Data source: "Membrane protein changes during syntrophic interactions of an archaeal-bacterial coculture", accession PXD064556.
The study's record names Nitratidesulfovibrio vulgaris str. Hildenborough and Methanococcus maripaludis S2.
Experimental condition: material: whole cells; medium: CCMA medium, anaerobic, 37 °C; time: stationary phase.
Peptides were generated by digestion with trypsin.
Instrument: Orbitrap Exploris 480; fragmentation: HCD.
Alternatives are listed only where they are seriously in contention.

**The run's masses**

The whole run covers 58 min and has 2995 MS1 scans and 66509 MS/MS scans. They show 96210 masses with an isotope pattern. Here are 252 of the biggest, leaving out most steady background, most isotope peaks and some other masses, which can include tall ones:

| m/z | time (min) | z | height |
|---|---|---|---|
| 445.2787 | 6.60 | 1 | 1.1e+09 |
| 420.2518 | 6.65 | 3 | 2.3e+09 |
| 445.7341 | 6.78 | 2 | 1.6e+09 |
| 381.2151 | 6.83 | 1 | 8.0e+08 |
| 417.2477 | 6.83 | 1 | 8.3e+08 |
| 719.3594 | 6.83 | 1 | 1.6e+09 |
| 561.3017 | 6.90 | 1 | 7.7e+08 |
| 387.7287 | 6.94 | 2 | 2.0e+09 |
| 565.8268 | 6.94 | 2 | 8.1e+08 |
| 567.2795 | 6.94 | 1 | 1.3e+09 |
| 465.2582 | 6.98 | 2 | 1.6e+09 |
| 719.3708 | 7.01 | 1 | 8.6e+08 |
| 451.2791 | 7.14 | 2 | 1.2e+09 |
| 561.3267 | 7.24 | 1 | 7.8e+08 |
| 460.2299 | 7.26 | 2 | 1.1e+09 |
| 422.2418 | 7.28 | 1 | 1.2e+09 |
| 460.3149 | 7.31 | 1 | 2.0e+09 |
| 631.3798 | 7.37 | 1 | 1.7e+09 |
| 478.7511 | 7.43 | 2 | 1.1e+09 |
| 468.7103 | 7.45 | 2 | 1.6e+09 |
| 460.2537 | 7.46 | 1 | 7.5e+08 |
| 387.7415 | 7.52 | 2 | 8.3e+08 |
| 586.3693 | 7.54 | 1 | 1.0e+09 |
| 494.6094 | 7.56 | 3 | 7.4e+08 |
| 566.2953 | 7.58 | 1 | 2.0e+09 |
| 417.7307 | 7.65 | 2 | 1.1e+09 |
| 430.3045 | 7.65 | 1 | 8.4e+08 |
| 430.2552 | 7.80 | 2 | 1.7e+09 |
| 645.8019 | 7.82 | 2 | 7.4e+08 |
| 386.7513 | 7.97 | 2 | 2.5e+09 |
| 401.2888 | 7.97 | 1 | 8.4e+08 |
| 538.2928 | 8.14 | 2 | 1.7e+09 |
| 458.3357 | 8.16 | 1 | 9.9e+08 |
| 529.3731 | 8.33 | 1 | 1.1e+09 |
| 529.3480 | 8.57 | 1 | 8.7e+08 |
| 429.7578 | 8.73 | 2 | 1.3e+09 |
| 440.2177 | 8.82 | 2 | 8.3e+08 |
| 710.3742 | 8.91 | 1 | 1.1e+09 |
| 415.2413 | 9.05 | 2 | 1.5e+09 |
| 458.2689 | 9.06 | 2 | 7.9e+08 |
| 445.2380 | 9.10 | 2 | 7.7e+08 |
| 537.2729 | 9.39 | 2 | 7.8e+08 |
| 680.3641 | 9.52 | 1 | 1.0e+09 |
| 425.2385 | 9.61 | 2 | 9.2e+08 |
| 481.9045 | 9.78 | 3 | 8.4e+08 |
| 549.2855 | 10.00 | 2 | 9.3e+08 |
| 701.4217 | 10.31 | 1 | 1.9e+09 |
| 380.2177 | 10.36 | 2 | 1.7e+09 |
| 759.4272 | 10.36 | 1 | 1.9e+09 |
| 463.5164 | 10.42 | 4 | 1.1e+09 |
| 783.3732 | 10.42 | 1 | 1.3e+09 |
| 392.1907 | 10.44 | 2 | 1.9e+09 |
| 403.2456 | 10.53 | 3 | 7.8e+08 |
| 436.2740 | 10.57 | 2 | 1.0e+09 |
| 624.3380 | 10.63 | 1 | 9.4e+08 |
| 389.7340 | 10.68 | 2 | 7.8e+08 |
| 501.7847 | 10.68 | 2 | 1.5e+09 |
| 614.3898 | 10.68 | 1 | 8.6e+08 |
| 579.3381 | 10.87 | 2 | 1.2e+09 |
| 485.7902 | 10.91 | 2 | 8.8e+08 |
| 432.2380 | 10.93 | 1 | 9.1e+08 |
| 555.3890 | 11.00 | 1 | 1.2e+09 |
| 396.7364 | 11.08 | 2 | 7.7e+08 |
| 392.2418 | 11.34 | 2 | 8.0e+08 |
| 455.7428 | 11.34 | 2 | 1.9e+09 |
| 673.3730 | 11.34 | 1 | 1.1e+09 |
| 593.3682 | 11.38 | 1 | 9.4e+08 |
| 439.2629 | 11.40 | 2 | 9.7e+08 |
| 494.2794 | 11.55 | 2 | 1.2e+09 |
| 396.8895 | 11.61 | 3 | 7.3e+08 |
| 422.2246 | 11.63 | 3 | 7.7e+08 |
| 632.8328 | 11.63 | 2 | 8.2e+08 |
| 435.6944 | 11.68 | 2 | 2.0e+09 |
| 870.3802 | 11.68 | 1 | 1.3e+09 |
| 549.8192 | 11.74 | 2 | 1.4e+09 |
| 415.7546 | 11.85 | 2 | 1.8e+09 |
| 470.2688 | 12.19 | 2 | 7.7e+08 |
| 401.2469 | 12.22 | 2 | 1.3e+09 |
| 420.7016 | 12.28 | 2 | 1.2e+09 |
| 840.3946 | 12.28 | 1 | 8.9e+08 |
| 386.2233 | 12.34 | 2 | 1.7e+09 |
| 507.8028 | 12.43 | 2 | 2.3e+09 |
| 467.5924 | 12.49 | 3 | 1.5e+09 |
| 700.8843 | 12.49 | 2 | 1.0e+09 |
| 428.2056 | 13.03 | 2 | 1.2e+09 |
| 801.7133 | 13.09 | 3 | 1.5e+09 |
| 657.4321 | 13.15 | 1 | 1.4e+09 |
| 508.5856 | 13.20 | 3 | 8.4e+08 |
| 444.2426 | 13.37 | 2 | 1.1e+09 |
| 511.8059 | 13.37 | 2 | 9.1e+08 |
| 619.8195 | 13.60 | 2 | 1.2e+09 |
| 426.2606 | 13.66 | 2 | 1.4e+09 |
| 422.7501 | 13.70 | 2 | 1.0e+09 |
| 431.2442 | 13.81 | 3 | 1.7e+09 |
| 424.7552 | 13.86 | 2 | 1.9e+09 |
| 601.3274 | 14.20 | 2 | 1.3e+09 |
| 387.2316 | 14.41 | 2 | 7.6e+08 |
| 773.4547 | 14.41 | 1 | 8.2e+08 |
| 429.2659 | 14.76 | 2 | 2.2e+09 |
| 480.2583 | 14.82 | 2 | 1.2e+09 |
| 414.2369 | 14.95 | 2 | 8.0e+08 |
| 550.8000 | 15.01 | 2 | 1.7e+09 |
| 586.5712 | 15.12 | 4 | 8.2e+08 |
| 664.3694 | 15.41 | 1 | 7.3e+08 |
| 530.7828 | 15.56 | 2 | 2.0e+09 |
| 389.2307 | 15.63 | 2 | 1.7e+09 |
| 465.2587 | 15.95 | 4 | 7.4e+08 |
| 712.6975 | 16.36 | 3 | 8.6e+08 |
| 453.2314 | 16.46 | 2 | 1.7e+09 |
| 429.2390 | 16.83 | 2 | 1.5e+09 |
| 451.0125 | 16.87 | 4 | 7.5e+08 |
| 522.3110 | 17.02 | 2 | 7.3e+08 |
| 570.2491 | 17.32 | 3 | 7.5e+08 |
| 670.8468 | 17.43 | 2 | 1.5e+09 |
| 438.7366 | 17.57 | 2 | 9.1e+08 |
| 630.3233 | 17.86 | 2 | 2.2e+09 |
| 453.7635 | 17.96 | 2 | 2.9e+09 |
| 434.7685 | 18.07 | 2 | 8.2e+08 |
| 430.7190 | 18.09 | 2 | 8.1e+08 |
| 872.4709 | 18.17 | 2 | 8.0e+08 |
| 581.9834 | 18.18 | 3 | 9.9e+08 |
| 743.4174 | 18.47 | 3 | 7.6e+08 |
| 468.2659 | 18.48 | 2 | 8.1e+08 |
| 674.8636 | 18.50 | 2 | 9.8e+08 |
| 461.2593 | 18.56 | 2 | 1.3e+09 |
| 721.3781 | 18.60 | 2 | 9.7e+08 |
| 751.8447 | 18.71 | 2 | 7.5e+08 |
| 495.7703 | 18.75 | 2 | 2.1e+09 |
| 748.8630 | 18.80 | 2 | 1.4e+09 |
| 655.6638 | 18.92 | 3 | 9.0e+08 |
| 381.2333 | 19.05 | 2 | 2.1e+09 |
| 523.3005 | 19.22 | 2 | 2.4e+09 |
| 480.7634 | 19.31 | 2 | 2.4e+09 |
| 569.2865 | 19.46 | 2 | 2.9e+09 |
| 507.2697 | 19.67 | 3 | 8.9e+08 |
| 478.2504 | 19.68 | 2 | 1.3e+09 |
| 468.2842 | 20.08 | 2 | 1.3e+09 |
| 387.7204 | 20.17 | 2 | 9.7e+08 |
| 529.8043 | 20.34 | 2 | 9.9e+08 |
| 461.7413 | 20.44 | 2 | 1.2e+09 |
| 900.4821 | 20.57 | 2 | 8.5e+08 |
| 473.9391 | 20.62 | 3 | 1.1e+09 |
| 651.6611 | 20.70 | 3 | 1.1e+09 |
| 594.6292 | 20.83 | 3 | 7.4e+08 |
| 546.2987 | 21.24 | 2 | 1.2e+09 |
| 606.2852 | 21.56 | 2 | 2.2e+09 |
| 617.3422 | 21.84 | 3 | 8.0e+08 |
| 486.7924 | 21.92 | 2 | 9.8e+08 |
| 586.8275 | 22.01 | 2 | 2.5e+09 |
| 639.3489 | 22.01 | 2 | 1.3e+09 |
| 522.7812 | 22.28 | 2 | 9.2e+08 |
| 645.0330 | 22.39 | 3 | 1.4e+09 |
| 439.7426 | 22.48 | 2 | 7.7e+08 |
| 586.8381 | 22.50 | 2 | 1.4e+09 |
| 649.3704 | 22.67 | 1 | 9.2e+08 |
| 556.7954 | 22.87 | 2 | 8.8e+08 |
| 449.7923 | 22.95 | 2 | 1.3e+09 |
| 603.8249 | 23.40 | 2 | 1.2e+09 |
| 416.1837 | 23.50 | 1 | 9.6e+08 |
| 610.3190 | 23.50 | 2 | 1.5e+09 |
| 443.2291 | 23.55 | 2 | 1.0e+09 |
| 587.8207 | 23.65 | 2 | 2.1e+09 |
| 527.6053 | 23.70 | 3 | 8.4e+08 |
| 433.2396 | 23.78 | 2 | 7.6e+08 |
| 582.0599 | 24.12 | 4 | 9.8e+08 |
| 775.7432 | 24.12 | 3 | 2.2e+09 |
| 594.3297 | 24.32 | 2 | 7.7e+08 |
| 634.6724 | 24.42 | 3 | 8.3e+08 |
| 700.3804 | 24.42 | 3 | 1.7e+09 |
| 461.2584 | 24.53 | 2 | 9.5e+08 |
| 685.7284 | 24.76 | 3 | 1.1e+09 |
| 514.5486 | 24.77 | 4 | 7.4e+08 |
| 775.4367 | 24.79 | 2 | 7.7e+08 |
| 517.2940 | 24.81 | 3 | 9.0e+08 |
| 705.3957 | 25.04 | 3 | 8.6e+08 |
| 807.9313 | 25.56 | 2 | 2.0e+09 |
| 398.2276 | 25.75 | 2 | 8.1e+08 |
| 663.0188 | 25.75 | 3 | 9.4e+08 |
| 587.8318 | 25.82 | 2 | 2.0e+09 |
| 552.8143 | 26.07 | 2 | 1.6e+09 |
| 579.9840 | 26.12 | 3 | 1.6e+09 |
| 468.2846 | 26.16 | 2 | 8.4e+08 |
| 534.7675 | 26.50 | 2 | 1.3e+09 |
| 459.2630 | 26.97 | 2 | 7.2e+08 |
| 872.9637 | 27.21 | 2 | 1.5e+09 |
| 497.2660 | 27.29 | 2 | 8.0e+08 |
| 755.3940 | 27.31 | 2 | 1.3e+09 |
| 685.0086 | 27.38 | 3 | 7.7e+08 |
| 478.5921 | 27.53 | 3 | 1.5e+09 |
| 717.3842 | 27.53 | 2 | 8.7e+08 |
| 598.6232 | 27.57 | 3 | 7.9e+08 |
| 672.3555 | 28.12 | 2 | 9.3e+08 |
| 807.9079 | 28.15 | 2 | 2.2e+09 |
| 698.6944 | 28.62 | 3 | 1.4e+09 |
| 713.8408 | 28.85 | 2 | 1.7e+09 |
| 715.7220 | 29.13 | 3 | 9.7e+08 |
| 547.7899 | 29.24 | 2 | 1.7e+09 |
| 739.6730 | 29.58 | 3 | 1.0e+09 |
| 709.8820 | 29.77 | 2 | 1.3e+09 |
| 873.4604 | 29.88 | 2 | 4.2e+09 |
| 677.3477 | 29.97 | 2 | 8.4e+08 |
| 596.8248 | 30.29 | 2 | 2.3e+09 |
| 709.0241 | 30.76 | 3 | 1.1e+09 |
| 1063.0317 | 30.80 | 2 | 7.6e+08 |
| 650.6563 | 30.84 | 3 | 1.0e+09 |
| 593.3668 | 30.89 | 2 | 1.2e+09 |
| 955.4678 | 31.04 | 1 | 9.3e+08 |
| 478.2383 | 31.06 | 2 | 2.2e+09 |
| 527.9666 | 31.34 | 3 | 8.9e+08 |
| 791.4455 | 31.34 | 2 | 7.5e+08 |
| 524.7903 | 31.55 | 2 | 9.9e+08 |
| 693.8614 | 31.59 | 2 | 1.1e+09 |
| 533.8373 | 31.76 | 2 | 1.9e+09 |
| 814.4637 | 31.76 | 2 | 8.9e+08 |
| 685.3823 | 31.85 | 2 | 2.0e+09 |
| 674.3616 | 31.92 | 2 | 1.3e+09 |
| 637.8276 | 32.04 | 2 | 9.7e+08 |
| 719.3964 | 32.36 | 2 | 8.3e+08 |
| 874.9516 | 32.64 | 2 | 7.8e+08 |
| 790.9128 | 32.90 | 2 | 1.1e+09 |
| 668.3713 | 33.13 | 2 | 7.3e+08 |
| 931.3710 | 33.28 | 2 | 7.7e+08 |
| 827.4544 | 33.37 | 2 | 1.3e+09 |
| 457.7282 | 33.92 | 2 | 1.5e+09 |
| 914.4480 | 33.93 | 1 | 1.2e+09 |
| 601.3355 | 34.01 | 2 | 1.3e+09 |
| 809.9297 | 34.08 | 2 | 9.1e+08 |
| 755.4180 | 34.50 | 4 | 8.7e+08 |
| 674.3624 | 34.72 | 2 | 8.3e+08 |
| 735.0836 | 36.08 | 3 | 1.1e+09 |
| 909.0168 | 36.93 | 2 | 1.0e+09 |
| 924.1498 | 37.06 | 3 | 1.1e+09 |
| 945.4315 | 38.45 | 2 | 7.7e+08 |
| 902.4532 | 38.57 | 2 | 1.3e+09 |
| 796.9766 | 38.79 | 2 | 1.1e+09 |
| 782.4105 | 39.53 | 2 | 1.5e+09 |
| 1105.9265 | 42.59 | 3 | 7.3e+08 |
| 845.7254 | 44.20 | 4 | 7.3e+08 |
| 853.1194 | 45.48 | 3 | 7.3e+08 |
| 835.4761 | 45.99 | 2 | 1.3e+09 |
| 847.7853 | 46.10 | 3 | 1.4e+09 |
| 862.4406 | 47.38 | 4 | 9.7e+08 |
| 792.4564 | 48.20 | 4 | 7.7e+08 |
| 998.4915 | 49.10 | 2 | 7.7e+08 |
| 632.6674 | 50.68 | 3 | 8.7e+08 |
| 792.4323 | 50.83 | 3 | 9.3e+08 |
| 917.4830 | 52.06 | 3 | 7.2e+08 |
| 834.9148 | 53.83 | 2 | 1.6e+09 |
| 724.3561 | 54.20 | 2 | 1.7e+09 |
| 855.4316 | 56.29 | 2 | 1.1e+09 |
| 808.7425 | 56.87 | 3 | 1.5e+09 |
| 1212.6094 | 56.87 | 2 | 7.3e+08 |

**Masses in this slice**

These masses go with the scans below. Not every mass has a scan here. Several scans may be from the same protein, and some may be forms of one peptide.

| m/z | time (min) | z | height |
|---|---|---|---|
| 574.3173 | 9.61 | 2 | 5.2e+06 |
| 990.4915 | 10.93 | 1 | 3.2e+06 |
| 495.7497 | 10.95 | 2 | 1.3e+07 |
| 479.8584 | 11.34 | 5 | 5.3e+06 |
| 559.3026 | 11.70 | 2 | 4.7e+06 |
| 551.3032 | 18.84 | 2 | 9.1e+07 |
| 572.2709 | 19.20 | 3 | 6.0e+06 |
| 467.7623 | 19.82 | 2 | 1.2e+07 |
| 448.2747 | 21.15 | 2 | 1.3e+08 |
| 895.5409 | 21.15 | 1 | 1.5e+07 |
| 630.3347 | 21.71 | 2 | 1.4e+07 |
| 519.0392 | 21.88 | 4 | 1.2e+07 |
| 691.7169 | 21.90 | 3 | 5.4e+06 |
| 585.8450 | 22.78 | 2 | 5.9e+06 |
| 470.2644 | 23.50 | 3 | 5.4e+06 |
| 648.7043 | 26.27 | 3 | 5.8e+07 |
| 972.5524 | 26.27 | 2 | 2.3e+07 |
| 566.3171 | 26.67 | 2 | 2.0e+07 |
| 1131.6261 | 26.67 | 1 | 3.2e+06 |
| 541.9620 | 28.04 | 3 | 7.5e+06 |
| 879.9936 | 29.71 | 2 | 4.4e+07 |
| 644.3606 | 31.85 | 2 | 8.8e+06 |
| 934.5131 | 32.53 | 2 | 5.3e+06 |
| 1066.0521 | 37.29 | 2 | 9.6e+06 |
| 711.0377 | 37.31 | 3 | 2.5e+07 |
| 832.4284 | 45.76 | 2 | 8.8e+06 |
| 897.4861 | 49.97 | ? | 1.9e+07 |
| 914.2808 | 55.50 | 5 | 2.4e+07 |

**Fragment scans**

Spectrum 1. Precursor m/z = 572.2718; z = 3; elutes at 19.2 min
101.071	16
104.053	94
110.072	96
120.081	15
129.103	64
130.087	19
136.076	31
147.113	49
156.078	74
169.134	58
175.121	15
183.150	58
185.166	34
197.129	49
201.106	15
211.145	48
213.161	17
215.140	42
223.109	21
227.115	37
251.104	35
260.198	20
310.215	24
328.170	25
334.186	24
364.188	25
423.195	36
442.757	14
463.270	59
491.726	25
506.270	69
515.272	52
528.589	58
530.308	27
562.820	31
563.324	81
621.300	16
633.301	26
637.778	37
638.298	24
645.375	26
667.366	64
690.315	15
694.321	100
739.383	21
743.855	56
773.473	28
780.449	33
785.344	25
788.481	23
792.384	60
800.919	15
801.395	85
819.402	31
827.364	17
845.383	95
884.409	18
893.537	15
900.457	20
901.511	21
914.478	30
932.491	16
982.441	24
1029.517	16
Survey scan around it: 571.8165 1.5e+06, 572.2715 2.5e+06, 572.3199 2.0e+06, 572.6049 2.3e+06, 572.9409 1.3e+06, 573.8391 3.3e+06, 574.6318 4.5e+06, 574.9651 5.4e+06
Assignment: MPVLYEHPDYKDAH (confidence 99%)
Source protein: Protein DVU_0534 (DVU_0534, P33390, Nitratidesulfovibrio vulgaris)
Labelled peaks:
156.078  y1
227.115  y2
633.301  y5
845.383  y7
423.195  y7(2+)
982.441  y8
491.726  y8(2+)
637.778  y10(2+)
694.321  y11(2+)
743.855  y12(2+)
792.384  y13(2+)
528.589  y13(3+)
328.170  b3
827.364  y7-18
201.106  a2
310.215  internal PVL
690.315  internal PDYKDA
739.383  internal PVLYEH
104.053  immonium M
110.072  immonium H
136.076  immonium Y

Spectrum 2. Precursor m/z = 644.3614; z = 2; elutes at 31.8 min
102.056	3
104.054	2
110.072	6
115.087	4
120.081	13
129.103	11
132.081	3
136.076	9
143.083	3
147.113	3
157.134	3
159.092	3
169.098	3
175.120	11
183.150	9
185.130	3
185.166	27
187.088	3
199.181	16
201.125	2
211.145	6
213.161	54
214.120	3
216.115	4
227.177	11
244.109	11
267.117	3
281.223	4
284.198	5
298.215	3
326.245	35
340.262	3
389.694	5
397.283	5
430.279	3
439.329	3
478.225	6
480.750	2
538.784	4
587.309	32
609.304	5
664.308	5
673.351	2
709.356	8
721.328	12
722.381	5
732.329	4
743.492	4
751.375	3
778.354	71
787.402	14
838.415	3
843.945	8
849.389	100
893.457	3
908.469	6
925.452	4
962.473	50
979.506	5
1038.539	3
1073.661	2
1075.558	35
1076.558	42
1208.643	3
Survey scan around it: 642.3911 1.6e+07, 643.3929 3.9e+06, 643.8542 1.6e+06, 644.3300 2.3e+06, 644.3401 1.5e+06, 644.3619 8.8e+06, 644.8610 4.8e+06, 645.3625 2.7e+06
Assignment: VLLIAGGWSSER (confidence 99%)
Source protein: D-alanine--D-alanine ligase (ddl, Q72F80, Nitratidesulfovibrio vulgaris)
Labelled peaks:
175.120  y1
478.225  y4
664.308  y5
721.328  y6
778.354  y7
849.389  y8
962.473  y9
1075.558  y10
213.161  b2
326.245  b3
439.329  b4
185.166  a2
157.134  internal IA-28
185.130  internal IA
199.181  internal LL-28
216.115  internal GW-28
227.177  internal LL
244.109  internal GW
298.215  internal LIA
340.262  internal LLI
102.056  immonium E
159.092  immonium W
1076.558  y10 M+1

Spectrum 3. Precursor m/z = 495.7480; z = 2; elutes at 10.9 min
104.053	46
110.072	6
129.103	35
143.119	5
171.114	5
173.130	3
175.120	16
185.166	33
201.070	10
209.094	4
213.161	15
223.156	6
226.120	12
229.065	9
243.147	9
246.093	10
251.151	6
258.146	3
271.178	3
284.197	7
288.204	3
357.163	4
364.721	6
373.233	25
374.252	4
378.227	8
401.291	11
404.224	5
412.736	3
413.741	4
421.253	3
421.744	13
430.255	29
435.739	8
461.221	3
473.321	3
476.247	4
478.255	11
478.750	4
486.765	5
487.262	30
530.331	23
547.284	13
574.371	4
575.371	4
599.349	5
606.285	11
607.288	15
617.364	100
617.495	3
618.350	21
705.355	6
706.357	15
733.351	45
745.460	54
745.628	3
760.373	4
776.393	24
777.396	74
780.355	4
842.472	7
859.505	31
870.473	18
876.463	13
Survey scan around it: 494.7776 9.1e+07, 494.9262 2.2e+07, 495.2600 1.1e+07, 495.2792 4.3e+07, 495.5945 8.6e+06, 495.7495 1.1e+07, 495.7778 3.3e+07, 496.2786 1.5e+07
Assignment: SGIDAAETAR (confidence 90%)
Source protein: Pyridoxal phosphate homeostasis protein (DVU_0051, Q72G12, Nitratidesulfovibrio vulgaris)
Labelled peaks:
175.120  y1
476.247  y4
547.284  y5
733.351  y7
258.146  b3
Probable co-eluting peptide: IVAVNSETR (2+), giving b2 213.161, b3 284.197, y5 606.285, y6 705.355, y7 776.393

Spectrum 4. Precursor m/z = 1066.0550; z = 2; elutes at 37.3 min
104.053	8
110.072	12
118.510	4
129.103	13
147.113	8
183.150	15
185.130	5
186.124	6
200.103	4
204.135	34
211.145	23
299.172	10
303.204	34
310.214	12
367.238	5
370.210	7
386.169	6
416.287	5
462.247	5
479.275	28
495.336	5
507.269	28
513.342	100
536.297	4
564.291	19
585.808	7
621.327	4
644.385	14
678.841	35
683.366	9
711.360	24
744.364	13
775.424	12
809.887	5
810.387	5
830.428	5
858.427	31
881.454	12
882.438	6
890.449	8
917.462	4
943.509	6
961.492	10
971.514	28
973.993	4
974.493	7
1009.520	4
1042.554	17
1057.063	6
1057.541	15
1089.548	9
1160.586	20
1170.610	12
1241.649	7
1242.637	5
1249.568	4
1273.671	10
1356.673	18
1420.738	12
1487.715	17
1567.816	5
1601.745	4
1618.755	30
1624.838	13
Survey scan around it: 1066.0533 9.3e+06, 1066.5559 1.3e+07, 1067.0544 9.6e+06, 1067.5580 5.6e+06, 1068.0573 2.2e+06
Assignment: IANAHGFFIAQADMMPLVGK (confidence 99%)
Source protein: Large ribosomal subunit protein uL1 (rpl1, Q6M0L0, Methanococcus maripaludis)
Labelled peaks:
147.113  y1
204.135  y2
303.204  y3
416.287  y4
513.342  y5
644.385  y6
775.424  y7
890.449  y8
961.492  y9
1089.548  y10
1160.586  y11
1273.671  y12
1420.738  y13
1567.816  y14
1624.838  y15
881.454  y16(2+)
973.993  y18(2+)
185.130  b2
299.172  b3
370.210  b4
507.269  b5
564.291  b6
711.360  b7
858.427  b8
971.514  b9
1042.554  b10
1170.610  b11
585.808  b11(2+)
1241.649  b12
621.327  b12(2+)
1356.673  b13
678.841  b13(2+)
1487.715  b14
744.364  b14(2+)
1618.755  b15
809.887  b15(2+)
129.103  y1-18
186.124  y2-18
1601.745  b15-17
479.275  a5
536.297  a6
683.366  a7
1057.541  prec-17(2+)
183.150  internal PL-28
200.103  internal AQ
211.145  internal PL
310.214  internal PLV
367.238  internal PLVG
386.169  internal AQAD
104.053  immonium M
110.072  immonium H
810.387  b15(2+) M+1
974.493  y18(2+) M+1

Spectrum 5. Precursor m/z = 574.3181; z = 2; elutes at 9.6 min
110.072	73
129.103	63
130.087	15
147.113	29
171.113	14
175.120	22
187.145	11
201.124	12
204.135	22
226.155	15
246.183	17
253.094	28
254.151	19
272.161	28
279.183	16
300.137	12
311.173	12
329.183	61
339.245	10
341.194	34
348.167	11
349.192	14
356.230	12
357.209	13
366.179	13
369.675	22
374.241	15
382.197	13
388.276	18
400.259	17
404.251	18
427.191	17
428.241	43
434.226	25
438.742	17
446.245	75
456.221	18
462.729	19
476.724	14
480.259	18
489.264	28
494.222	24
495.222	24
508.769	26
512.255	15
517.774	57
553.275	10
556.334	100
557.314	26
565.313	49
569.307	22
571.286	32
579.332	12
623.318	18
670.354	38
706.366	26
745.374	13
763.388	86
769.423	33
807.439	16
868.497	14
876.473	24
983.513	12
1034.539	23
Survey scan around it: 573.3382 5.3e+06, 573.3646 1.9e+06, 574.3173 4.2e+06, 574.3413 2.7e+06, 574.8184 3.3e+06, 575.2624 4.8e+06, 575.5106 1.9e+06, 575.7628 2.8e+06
Assignment: none found
Several fragments fit a peptide of similar m/z: HDLEKNDVVVHTGEK (3+), giving y1 147.113, b2 253.094, b3 366.179, y4 434.226, b4 495.222, y5 571.286, b5 623.318, y6 670.354, y7 769.423, y9 983.513

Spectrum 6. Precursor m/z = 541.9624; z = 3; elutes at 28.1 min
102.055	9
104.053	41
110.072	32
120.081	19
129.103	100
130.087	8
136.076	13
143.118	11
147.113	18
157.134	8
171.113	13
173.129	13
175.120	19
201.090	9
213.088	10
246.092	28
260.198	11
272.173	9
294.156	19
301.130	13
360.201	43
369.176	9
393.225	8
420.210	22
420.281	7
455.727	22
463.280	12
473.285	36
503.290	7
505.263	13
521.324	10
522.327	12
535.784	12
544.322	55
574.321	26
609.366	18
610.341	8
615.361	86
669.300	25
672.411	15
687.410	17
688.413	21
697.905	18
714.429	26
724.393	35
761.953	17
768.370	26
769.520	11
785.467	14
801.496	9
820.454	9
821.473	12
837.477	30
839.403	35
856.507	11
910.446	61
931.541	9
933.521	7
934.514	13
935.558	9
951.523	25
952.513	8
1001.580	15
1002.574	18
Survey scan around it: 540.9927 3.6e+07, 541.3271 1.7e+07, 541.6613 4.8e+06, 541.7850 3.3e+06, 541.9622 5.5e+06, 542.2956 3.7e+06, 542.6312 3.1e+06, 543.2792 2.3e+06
Assignment: YHPAEAVAAVAALGQR (confidence 99%)
Source protein: Pyridoxal phosphate homeostasis protein (DVU_0051, Q72G12, Nitratidesulfovibrio vulgaris)
Labelled peaks:
175.120  y1
360.201  y3
473.285  y4
544.322  y5
615.361  y6
714.429  y7
785.467  y8
856.507  y9
301.130  b2
669.300  b6
768.370  b7
839.403  b8
420.210  b8(2+)
910.446  b9
455.727  b9(2+)
505.263  b10(2+)
143.118  internal AV-28
171.113  internal AV
201.090  internal AE
369.176  internal PAEA
102.055  immonium E
110.072  immonium H
136.076  immonium Y

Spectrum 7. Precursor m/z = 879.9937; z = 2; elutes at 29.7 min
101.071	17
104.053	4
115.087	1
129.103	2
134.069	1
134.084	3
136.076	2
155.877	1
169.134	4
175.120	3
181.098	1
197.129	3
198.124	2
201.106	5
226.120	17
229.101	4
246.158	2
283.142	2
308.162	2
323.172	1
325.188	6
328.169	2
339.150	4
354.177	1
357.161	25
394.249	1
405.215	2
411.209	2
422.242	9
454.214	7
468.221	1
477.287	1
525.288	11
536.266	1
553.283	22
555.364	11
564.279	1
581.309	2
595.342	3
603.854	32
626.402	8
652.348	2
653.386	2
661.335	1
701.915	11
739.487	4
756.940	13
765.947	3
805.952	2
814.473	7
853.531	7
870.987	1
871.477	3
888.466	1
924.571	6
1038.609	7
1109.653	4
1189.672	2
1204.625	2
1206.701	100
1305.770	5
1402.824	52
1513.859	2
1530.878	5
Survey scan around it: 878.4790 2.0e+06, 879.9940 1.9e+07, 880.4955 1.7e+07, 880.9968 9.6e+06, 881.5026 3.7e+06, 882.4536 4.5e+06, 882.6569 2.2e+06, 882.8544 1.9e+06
Assignment: MPQPVPANANLAPLVAR (confidence 99%)
Source protein: Large ribosomal subunit protein uL1 (rpl1, Q6M0L0, Methanococcus maripaludis)
Labelled peaks:
175.120  y1
246.158  y2
555.364  y5
626.402  y6
739.487  y7
853.531  y8
924.571  y9
1038.609  y10
1109.653  y11
1206.701  y12
603.854  y12(2+)
1305.770  y13
653.386  y13(2+)
1402.824  y14
701.915  y14(2+)
1530.878  y15
765.947  y15(2+)
814.473  y16(2+)
229.101  b2
357.161  b3
454.214  b4
553.283  b5
1204.625  b12
1189.672  y12-17
595.342  y12-17(2+)
1513.859  y15-17
805.952  y16-17(2+)
339.150  b3-18
201.106  a2
525.288  a5
870.987  prec-18(2+)
871.477  prec-17(2+)
169.134  internal PV-28
197.129  internal PV
198.124  internal PQ-28
226.120  internal PQ
283.142  internal PAN
323.172  internal PQP
325.188  internal QPV
354.177  internal PANA
422.242  internal PQPV
468.221  internal PANAN
581.309  internal PANANL
101.071  immonium Q
104.053  immonium M

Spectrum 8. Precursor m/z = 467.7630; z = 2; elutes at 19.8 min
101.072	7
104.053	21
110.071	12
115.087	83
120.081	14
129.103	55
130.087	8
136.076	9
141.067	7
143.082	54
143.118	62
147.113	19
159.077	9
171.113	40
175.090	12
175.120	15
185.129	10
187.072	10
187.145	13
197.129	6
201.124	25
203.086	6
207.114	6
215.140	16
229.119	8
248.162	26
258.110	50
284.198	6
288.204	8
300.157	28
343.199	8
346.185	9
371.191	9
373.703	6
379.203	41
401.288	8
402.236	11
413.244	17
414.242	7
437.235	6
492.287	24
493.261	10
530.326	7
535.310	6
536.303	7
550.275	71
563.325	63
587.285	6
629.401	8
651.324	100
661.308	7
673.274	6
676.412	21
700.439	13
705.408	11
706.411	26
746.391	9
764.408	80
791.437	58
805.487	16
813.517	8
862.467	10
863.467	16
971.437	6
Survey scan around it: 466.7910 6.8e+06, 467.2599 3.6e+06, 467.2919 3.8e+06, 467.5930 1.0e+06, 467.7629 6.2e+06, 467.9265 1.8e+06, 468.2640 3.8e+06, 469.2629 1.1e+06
Assignment: AVLTGFNGR (confidence 99%)
Source protein: Futalosine hydrolase (mqnB, A0A0H3A5G8, Nitratidesulfovibrio vulgaris)
Labelled peaks:
175.120  y1
346.185  y3
550.275  y5
651.324  y6
764.408  y7
171.113  b2
284.198  b3
746.391  y7-18
373.703  y7-18(2+)
143.118  a2
120.081  immonium F
Probable co-eluting peptide: AADIAIMTK (2+), giving b2 143.082, y1 147.113, y2 248.162, b3 258.110, b4 371.191, y3 379.203, y4 492.287, y5 563.325, y6 676.412, y7 791.437

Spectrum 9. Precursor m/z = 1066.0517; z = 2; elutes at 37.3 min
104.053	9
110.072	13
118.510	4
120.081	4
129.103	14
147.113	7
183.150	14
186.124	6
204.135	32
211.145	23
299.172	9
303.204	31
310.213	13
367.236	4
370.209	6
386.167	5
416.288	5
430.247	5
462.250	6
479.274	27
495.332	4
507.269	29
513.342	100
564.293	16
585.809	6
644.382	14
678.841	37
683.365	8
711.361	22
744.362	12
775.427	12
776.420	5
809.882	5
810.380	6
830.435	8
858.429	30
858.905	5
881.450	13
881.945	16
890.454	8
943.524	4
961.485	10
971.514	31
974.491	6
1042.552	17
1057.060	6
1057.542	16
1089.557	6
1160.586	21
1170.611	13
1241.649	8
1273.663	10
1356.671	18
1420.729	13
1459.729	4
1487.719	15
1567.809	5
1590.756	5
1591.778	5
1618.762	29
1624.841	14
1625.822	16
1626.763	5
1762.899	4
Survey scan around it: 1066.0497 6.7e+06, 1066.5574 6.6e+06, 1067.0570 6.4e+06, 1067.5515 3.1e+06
The same precursor as scan 4 and at about the same time. The peaks in common include that scan's y9, y10, y11, y12, y13, y14, y15 and y16(2+).
Assignment: IANAHGFFIAQADMMPLVGK (confidence 99%)
Source protein: Large ribosomal subunit protein uL1 (rpl1, Q6M0L0, Methanococcus maripaludis)
Labelled peaks:
147.113  y1
204.135  y2
303.204  y3
416.288  y4
513.342  y5
644.382  y6
775.427  y7
890.454  y8
961.485  y9
1089.557  y10
1160.586  y11
1273.663  y12
1420.729  y13
1567.809  y14
1624.841  y15
881.450  y16(2+)
299.172  b3
370.209  b4
507.269  b5
564.293  b6
711.361  b7
858.429  b8
971.514  b9
1042.552  b10
1170.611  b11
585.809  b11(2+)
1241.649  b12
1356.671  b13
678.841  b13(2+)
1487.719  b14
744.362  b14(2+)
1618.762  b15
809.882  b15(2+)
129.103  y1-18
186.124  y2-18
479.274  a5
683.365  a7
830.435  a8
943.524  a9
1459.729  a14
1590.756  a15
1057.542  prec-17(2+)
183.150  internal PL-28
211.145  internal PL
310.213  internal PLV
367.236  internal PLVG
386.167  internal AQAD
104.053  immonium M
110.072  immonium H
120.081  immonium F
810.380  b15(2+) M+1
881.945  y16(2+) M+1

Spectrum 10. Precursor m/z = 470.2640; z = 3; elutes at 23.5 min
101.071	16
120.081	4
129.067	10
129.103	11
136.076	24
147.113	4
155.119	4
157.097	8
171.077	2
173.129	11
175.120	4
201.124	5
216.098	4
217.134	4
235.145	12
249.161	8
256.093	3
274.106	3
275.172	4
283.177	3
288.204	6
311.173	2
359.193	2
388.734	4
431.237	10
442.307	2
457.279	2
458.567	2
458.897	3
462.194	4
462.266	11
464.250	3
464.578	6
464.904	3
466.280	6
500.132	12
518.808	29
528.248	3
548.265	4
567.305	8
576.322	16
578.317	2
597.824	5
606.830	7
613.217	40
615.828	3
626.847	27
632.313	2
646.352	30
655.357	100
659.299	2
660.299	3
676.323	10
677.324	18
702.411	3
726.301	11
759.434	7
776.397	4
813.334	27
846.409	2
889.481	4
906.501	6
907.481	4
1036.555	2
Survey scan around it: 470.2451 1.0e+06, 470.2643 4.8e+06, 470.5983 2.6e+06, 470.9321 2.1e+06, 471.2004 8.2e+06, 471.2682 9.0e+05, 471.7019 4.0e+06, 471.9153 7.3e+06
Assignment: VGTDIFGPRPPRP (confidence 99%)
Source protein: Pyridoxal phosphate homeostasis protein (DVU_0051, Q72G12, Nitratidesulfovibrio vulgaris)
Labelled peaks:
466.280  y4
388.734  y7(2+)
462.266  y8(2+)
518.808  y9(2+)
576.322  y10(2+)
626.847  y11(2+)
655.357  y12(2+)
157.097  b2
702.411  y6-17
759.434  y7-17
906.501  y8-17
646.352  y12-18(2+)
129.103  a2
256.093  internal GTD-18
274.106  internal GTD
120.081  immonium F

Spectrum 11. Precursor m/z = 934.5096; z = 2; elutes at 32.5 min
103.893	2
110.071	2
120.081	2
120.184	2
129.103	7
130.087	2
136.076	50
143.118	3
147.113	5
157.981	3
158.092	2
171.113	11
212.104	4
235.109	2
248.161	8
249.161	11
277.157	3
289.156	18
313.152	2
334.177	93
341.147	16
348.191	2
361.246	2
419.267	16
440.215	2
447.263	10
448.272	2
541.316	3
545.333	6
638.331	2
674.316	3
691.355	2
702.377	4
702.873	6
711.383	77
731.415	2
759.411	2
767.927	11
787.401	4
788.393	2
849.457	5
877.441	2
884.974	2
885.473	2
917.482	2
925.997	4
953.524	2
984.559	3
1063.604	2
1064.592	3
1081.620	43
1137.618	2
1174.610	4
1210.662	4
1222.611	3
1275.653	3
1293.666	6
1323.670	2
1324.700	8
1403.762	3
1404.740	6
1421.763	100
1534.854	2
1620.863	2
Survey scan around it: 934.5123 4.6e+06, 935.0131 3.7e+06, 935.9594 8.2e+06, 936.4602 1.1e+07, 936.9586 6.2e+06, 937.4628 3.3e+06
Assignment: K(+42.01)YEKGLYHVKNAFTK (confidence 35%)
Source protein: Large ribosomal subunit protein uL1 (rpl1, Q6M0L0, Methanococcus maripaludis), if the peptide is right
Labelled peaks:
147.113  y1
248.161  y2
1534.854  y13
767.927  y13(2+)
849.457  y14(2+)
334.177  b2
1620.863  b13
129.103  y1-18
130.087  y1-17
759.411  y13-17(2+)
143.118  a1
925.997  prec-17(2+)
110.071  immonium H
120.081  immonium F
136.076  immonium Y

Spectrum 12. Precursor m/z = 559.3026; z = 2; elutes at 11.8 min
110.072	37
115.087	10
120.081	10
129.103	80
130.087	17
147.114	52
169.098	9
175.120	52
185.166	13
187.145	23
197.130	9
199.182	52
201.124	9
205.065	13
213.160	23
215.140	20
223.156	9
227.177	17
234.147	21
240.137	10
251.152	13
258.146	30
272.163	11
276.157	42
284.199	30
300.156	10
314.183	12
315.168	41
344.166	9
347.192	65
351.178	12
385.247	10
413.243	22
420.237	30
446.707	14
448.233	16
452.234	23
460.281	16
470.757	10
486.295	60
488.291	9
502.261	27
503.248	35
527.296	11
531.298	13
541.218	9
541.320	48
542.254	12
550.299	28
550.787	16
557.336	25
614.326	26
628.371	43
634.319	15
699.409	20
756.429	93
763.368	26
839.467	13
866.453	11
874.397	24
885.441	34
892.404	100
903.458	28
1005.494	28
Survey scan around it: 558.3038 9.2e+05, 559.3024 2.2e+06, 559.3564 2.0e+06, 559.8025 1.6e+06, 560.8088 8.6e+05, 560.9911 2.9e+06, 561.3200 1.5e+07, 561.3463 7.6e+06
Assignment: LTM(+15.99)GAAAPIEK (confidence 99%)
Source protein: Large ribosomal subunit protein uL1 (rpl1, Q6M0L0, Methanococcus maripaludis)
Labelled peaks:
147.114  y1
276.157  y2
486.295  y4
557.336  y5
628.371  y6
699.409  y7
756.429  y8
903.458  y9
452.234  y9(2+)
215.140  b2
129.103  y1-18
130.087  y1-17
258.146  y2-18
839.467  y9-64
420.237  y9-64(2+)
197.130  b2-18
344.166  b3-18
187.145  a2
550.299  prec-18(2+)
550.787  prec-17(2+)
240.137  internal AAP

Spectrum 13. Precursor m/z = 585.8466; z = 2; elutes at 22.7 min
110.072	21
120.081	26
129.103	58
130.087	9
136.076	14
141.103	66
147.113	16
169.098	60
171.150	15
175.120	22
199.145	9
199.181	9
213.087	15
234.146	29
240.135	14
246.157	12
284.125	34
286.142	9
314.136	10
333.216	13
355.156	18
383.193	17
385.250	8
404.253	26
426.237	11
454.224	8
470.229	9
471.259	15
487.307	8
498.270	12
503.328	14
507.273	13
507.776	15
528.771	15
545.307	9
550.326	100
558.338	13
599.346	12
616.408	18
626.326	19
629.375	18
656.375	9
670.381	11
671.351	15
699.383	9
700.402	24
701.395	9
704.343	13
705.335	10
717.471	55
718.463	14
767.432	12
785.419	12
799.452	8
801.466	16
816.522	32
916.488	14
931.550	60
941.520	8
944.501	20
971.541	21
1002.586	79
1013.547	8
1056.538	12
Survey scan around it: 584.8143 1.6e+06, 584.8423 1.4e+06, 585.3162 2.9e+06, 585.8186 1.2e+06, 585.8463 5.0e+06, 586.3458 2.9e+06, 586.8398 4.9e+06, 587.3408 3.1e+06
Assignment: APADVTLVAVSK (confidence 99%)
Source protein: Pyridoxal phosphate homeostasis protein (DVU_0051, Q72G12, Nitratidesulfovibrio vulgaris)
Labelled peaks:
147.113  y1
234.146  y2
333.216  y3
404.253  y4
616.408  y6
816.522  y8
931.550  y9
1002.586  y10
550.326  y11(2+)
169.098  b2
240.135  b3
767.432  b8
129.103  y1-18
130.087  y1-17
141.103  a2
284.125  internal PAD
286.142  internal ADV
383.193  internal PADV
Probable co-eluting peptide: GVPDTAAALAGAR (2+), giving y1 175.120, y2 246.157, b5 470.229, y6 558.338, y7 629.375, y9 801.466, y10 916.488, y11 1013.547

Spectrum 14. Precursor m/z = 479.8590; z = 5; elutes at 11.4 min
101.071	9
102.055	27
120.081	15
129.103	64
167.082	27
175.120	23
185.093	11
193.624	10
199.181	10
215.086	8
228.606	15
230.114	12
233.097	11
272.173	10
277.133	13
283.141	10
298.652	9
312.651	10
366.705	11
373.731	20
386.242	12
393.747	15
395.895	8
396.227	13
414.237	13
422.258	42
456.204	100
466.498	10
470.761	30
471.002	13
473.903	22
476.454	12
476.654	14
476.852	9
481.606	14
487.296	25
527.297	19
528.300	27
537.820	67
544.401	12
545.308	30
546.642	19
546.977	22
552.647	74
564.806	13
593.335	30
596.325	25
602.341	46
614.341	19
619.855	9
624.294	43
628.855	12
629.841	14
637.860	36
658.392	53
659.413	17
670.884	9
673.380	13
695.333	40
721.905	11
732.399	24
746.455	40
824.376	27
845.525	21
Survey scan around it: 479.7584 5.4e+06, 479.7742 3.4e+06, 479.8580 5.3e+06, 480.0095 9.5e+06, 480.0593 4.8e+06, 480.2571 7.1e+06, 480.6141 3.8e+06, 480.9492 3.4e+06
Assignment: none found

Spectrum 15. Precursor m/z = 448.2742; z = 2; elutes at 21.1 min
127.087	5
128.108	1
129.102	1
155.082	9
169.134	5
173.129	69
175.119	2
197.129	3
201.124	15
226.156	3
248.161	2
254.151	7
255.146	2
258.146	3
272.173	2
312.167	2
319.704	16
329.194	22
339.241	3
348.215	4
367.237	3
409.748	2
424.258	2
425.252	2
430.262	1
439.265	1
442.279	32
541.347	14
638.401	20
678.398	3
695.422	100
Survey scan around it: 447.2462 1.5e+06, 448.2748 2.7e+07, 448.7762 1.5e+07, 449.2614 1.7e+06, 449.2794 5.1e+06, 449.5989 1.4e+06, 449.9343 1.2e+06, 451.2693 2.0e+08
Assignment: SLGPVLGPR (confidence 99%)
Source protein: Large ribosomal subunit protein uL1 (rpl1, Q6M0L0, Methanococcus maripaludis)
Labelled peaks:
175.119  y1
272.173  y2
329.194  y3
442.279  y4
541.347  y5
638.401  y6
319.704  y6(2+)
695.422  y7
348.215  y7(2+)
201.124  b2
258.146  b3
255.146  y2-17
312.167  y3-17
425.252  y4-17
678.398  y7-17
173.129  a2
439.265  prec-18(2+)
127.087  internal GP-28
155.082  internal GP
169.134  internal PV-28
197.129  internal PV
254.151  internal GPV
367.237  internal LGPV

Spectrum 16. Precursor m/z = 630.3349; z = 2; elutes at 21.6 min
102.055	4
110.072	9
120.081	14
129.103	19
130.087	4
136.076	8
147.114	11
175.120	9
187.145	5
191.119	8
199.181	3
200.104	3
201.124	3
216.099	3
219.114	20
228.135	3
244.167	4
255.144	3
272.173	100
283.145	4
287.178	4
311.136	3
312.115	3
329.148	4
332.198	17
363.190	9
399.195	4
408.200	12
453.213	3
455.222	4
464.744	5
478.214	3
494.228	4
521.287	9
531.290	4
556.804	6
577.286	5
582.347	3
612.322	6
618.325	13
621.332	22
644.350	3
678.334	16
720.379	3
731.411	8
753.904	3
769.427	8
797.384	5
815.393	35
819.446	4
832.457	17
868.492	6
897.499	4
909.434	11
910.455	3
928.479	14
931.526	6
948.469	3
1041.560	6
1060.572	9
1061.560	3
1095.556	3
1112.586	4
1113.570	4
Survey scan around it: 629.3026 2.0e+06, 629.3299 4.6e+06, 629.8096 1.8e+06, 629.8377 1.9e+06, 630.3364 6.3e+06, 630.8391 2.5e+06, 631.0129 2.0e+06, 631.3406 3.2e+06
Assignment: FALIHTVDSEK (confidence 90%)
Source protein: Pyridoxal phosphate homeostasis protein (DVU_0051, Q72G12, Nitratidesulfovibrio vulgaris)
Labelled peaks:
147.114  y1
363.190  y3
478.214  y4
577.286  y5
678.334  y6
815.393  y7
408.200  y7(2+)
928.479  y8
464.744  y8(2+)
1041.560  y9
521.287  y9(2+)
556.804  y10(2+)
219.114  b2
332.198  b3
582.347  b5
1113.570  b10
129.103  y1-18
130.087  y1-17
797.384  y7-18
399.195  y7-18(2+)
1095.556  b10-18
191.119  a2
621.332  prec-18(2+)
201.124  internal TV
453.213  internal HTVD
102.055  immonium E
110.072  immonium H
120.081  immonium F

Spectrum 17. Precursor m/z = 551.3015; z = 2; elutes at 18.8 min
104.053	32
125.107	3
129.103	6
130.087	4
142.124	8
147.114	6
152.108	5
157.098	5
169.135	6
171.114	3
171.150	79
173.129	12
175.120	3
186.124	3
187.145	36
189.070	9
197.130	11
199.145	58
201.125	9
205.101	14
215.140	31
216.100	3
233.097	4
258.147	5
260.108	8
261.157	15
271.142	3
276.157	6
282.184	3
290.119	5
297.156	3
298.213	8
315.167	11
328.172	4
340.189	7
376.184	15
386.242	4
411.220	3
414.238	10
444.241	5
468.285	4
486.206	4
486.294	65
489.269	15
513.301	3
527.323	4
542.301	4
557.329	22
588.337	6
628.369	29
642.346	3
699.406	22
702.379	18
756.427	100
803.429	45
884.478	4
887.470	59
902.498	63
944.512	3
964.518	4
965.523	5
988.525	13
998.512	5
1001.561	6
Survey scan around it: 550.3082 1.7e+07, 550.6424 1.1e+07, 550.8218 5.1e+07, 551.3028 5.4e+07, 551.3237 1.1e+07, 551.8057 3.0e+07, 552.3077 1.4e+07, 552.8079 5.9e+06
Compared with scan 12, this peptide measures about 16.00 Da lighter. The peaks in common include scan 12's b2, y1, y2, y4, y5, y6, y7 and y8. Shifted by that mass, divided by the ion's charge: scan 12's y9 to 887.470, y9(2+) to 444.241.
Assignment: LTMGAAAPIEK (confidence 90%)
Source protein: Large ribosomal subunit protein uL1 (rpl1, Q6M0L0, Methanococcus maripaludis)
Labelled peaks:
147.114  y1
276.157  y2
486.294  y4
557.329  y5
628.369  y6
699.406  y7
756.427  y8
887.470  y9
444.241  y9(2+)
988.525  y10
215.140  b2
129.103  y1-18
130.087  y1-17
258.147  y2-18
468.285  y4-18
197.130  b2-18
328.172  b3-18
187.145  a2
542.301  prec-18(2+)
189.070  internal MG
205.101  internal TM-28
233.097  internal TM
260.108  internal MGA
271.142  internal GAAA
282.184  internal API
290.119  internal TMG
340.189  internal PIE
104.053  immonium M
Probable co-eluting peptide: VVVTNVIDNK (2+), giving b2 199.145, y2 261.157, b3 298.213, y3 376.184, y4 489.269, b5 513.301, y5 588.337, y6 702.379, y7 803.429, y8 902.498, y9 1001.561

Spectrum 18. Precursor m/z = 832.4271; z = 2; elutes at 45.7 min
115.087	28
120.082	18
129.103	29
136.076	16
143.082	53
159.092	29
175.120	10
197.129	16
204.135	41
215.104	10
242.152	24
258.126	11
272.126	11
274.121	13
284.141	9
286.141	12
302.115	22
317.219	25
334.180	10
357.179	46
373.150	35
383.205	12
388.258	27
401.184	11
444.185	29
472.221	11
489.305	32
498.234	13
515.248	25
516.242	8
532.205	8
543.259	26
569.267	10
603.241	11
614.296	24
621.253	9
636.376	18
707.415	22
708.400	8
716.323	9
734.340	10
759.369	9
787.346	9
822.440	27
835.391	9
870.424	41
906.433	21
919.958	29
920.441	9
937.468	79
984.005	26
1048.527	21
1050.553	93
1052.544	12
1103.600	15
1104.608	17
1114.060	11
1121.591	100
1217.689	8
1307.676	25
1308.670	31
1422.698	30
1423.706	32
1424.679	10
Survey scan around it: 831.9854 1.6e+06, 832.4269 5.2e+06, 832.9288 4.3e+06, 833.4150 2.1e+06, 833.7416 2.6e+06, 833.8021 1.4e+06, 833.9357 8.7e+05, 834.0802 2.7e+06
Assignment: AAVDWALDDAFTALGK (confidence 99%)
Source protein: Futalosine hydrolase (mqnB, A0A0H3A5G8, Nitratidesulfovibrio vulgaris)
Labelled peaks:
204.135  y2
317.219  y3
388.258  y4
489.305  y5
636.376  y6
707.415  y7
822.440  y8
937.468  y9
1050.553  y10
1121.591  y11
1307.676  y12
1422.698  y13
143.082  b2
242.152  b3
357.179  b4
543.259  b5
614.296  b6
129.103  y1-18
920.441  y9-17
115.087  a2
215.104  internal VD
258.126  internal WA
274.121  internal DW-28
286.141  internal AVD
302.115  internal DW
373.150  internal DWA
401.184  internal VDW
472.221  internal AVDW
120.082  immonium F
159.092  immonium W
1308.670  y12 M+1
1423.706  y13 M+1

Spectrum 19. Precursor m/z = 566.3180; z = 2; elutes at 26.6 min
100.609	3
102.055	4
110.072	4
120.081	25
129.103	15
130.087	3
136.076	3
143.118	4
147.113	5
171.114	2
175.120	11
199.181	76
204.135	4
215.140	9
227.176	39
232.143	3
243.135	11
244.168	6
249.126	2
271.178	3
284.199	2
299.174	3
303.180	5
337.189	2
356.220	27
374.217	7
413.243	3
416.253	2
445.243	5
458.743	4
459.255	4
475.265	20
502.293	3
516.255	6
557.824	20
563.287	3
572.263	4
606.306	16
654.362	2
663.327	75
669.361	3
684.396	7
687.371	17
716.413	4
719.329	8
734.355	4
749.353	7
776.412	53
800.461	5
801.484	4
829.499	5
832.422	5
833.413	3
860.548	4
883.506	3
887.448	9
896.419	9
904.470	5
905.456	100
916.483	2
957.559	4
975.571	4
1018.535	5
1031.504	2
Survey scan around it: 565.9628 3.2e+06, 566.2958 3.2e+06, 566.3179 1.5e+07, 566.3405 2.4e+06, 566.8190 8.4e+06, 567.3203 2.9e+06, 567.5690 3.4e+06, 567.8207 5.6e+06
Assignment: LIELGMTAAGR (confidence 99%)
Source protein: D-alanine--D-alanine ligase (ddl, Q72F80, Nitratidesulfovibrio vulgaris)
Labelled peaks:
175.120  y1
232.143  y2
303.180  y3
374.217  y4
475.265  y5
606.306  y6
663.327  y7
776.412  y8
905.456  y9
1018.535  y10
227.176  b2
356.220  b3
887.448  y9-18
199.181  a2
143.118  internal LG-28
171.114  internal LG
215.140  internal IE-28
243.135  internal IE
413.243  internal IELG
102.055  immonium E
Probable co-eluting peptide: RDIIFALQR (2+), giving b6 716.413, b7 829.499, b8 957.559, y8 975.571

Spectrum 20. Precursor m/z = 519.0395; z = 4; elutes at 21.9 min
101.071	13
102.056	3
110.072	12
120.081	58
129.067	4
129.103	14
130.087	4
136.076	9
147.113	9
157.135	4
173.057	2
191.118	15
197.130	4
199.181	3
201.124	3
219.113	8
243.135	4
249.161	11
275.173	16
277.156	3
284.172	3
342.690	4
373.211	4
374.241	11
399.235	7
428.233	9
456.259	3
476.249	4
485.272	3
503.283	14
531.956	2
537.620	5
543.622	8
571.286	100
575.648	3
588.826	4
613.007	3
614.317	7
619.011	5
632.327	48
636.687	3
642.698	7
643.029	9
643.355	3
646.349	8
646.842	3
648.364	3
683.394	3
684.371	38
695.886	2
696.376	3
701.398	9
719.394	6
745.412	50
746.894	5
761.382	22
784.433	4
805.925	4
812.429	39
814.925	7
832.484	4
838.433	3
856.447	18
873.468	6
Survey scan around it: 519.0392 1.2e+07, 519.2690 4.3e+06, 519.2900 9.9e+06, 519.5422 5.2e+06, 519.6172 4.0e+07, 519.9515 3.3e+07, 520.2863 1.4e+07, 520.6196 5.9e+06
Compared with scan 16, the neutral mass is about 813.47 Da heavier. Recurring here: scan 16's b2 and y1. Shifted by that mass, divided by the ion's charge: scan 16's y7(2+) to 814.925 (y14(2+) here).
Assignment: FALIHTVDSEKLAHNLHK (confidence 99%)
Source protein: Pyridoxal phosphate homeostasis protein (DVU_0051, Q72G12, Nitratidesulfovibrio vulgaris)
Labelled peaks:
147.113  y1
284.172  y2
648.364  y5
719.394  y6
832.484  y7
588.826  y10(2+)
646.349  y11(2+)
695.886  y12(2+)
814.925  y14(2+)
543.622  y14(3+)
619.011  y16(3+)
642.698  y17(3+)
219.113  b2
683.394  b6
129.103  y1-18
130.087  y1-17
805.925  y14-18(2+)
191.118  a2
102.056  immonium E
110.072  immonium H
120.081  immonium F
643.029  y17(3+) M+1
Probable co-eluting peptide: RLEGDLQIEEVGAK (3+), giving y3 275.173, y4 374.241, b3 399.235, b4 456.259, y5 503.283, b5 571.286, y6 632.327, b6 684.371, y7 745.412, b7 812.429, y8 873.468

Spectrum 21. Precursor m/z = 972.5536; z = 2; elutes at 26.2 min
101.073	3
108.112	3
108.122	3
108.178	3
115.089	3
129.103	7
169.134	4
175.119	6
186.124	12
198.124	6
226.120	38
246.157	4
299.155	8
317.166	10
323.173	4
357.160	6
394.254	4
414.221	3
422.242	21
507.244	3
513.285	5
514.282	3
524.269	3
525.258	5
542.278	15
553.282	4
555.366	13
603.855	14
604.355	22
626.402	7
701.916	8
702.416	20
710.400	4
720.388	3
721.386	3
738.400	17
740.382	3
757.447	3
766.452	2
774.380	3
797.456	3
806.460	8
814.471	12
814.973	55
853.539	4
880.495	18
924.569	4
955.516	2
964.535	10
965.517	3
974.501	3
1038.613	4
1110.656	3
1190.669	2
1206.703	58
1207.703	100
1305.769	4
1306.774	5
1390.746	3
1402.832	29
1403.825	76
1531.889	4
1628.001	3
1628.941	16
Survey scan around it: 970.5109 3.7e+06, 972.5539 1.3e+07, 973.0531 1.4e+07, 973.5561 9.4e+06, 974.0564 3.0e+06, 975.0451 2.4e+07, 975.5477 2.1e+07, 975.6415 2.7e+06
Against scan 7, this peptide measures about 185.12 Da heavier. The peaks in common include scan 7's y9, y10, y12, y12(2+), y13, y14, y14(2+) and y16(2+). Moved by the same mass: scan 7's b2 to 414.221 (b4 here), b3 to 542.278 (b5 here), b5 to 738.400 (b7 here).
Assignment: GKMPQPVPANANLAPLVAR (confidence 99%)
Source protein: Large ribosomal subunit protein uL1 (rpl1, Q6M0L0, Methanococcus maripaludis)
Labelled peaks:
175.119  y1
246.157  y2
555.366  y5
626.402  y6
853.539  y8
924.569  y9
1038.613  y10
1206.703  y12
603.855  y12(2+)
1305.769  y13
1402.832  y14
701.916  y14(2+)
814.471  y16(2+)
186.124  b2
317.166  b3
414.221  b4
542.278  b5
738.400  b7
299.155  b3-18
524.269  b5-18
525.258  b5-17
720.388  b7-18
514.282  a5
323.173  internal PQP
357.160  internal MPQ
422.242  internal PQPV
101.073  immonium Q
1306.774  y13 M+1

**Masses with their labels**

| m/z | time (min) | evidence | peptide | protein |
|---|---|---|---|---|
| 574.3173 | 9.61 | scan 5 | unknown | - |
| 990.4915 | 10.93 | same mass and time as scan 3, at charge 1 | SGIDAAETAR | Pyridoxal phosphate homeostasis protein (Q72G12) |
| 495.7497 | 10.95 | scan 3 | SGIDAAETAR | Pyridoxal phosphate homeostasis protein (Q72G12) |
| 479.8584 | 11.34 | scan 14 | unknown | - |
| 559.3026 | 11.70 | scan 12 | LTM(+15.99)GAAAPIEK | rpl1 |
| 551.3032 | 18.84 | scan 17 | LTMGAAAPIEK | rpl1 |
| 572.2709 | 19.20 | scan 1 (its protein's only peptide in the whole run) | MPVLYEHPDYKDAH | DVU_0534 (rests on one peptide) |
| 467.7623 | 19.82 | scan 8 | AVLTGFNGR | mqnB |
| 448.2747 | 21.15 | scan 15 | SLGPVLGPR | rpl1 |
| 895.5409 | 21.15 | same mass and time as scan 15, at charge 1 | SLGPVLGPR | rpl1 |
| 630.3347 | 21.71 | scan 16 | FALIHTVDSEK | Pyridoxal phosphate homeostasis protein (Q72G12) |
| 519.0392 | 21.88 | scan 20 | FALIHTVDSEKLAHNLHK | Pyridoxal phosphate homeostasis protein (Q72G12) |
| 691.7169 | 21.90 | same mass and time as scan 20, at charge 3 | FALIHTVDSEKLAHNLHK | Pyridoxal phosphate homeostasis protein (Q72G12) |
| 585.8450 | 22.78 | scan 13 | APADVTLVAVSK | Pyridoxal phosphate homeostasis protein (Q72G12) |
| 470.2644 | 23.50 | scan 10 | VGTDIFGPRPPRP | Pyridoxal phosphate homeostasis protein (Q72G12) |
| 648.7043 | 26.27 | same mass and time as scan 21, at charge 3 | GKMPQPVPANANLAPLVAR | rpl1 |
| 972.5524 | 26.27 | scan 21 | GKMPQPVPANANLAPLVAR | rpl1 |
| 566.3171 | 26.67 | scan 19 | LIELGMTAAGR | ddl |
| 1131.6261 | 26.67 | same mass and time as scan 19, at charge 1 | LIELGMTAAGR | ddl |
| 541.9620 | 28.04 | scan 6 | YHPAEAVAAVAALGQR | Pyridoxal phosphate homeostasis protein (Q72G12) |
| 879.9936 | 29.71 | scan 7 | MPQPVPANANLAPLVAR | rpl1 |
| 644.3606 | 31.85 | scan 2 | VLLIAGGWSSER | ddl |
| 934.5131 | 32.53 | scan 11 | K(+42.01)YEKGLYHVKNAFTK (only a guess) | rpl1, if the peptide is right |
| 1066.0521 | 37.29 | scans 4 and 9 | IANAHGFFIAQADMMPLVGK | rpl1 |
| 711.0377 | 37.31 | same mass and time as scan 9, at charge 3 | IANAHGFFIAQADMMPLVGK | rpl1 |
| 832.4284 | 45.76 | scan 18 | AAVDWALDDAFTALGK | mqnB |
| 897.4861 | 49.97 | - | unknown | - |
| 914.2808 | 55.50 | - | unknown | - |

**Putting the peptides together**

- Scans 2 and 19: 2 peptides of D-alanine--D-alanine ligase (ddl, Q72F80, Nitratidesulfovibrio vulgaris). These scans cover residues 3-14 and 293-303 of its 303 residues.
- Scans 3, 6, 10, 13, 16 and 20: 6 peptides of Pyridoxal phosphate homeostasis protein (DVU_0051, Q72G12, Nitratidesulfovibrio vulgaris). These scans cover residues 26-53, 95-112, 141-150 and 225-237 of its 237 residues.
- Scans 4, 7, 9, 12, 15, 17 and 21: 5 peptides of Large ribosomal subunit protein uL1 (rpl1, Q6M0L0, Methanococcus maripaludis). These scans cover residues 98-145 and 203-213 of its 213 residues. Scan 11 may belong here too.
- Scans 8 and 18: 2 peptides of Futalosine hydrolase (mqnB, A0A0H3A5G8, Nitratidesulfovibrio vulgaris). These scans cover residues 15-23 and 214-229 of its 236 residues.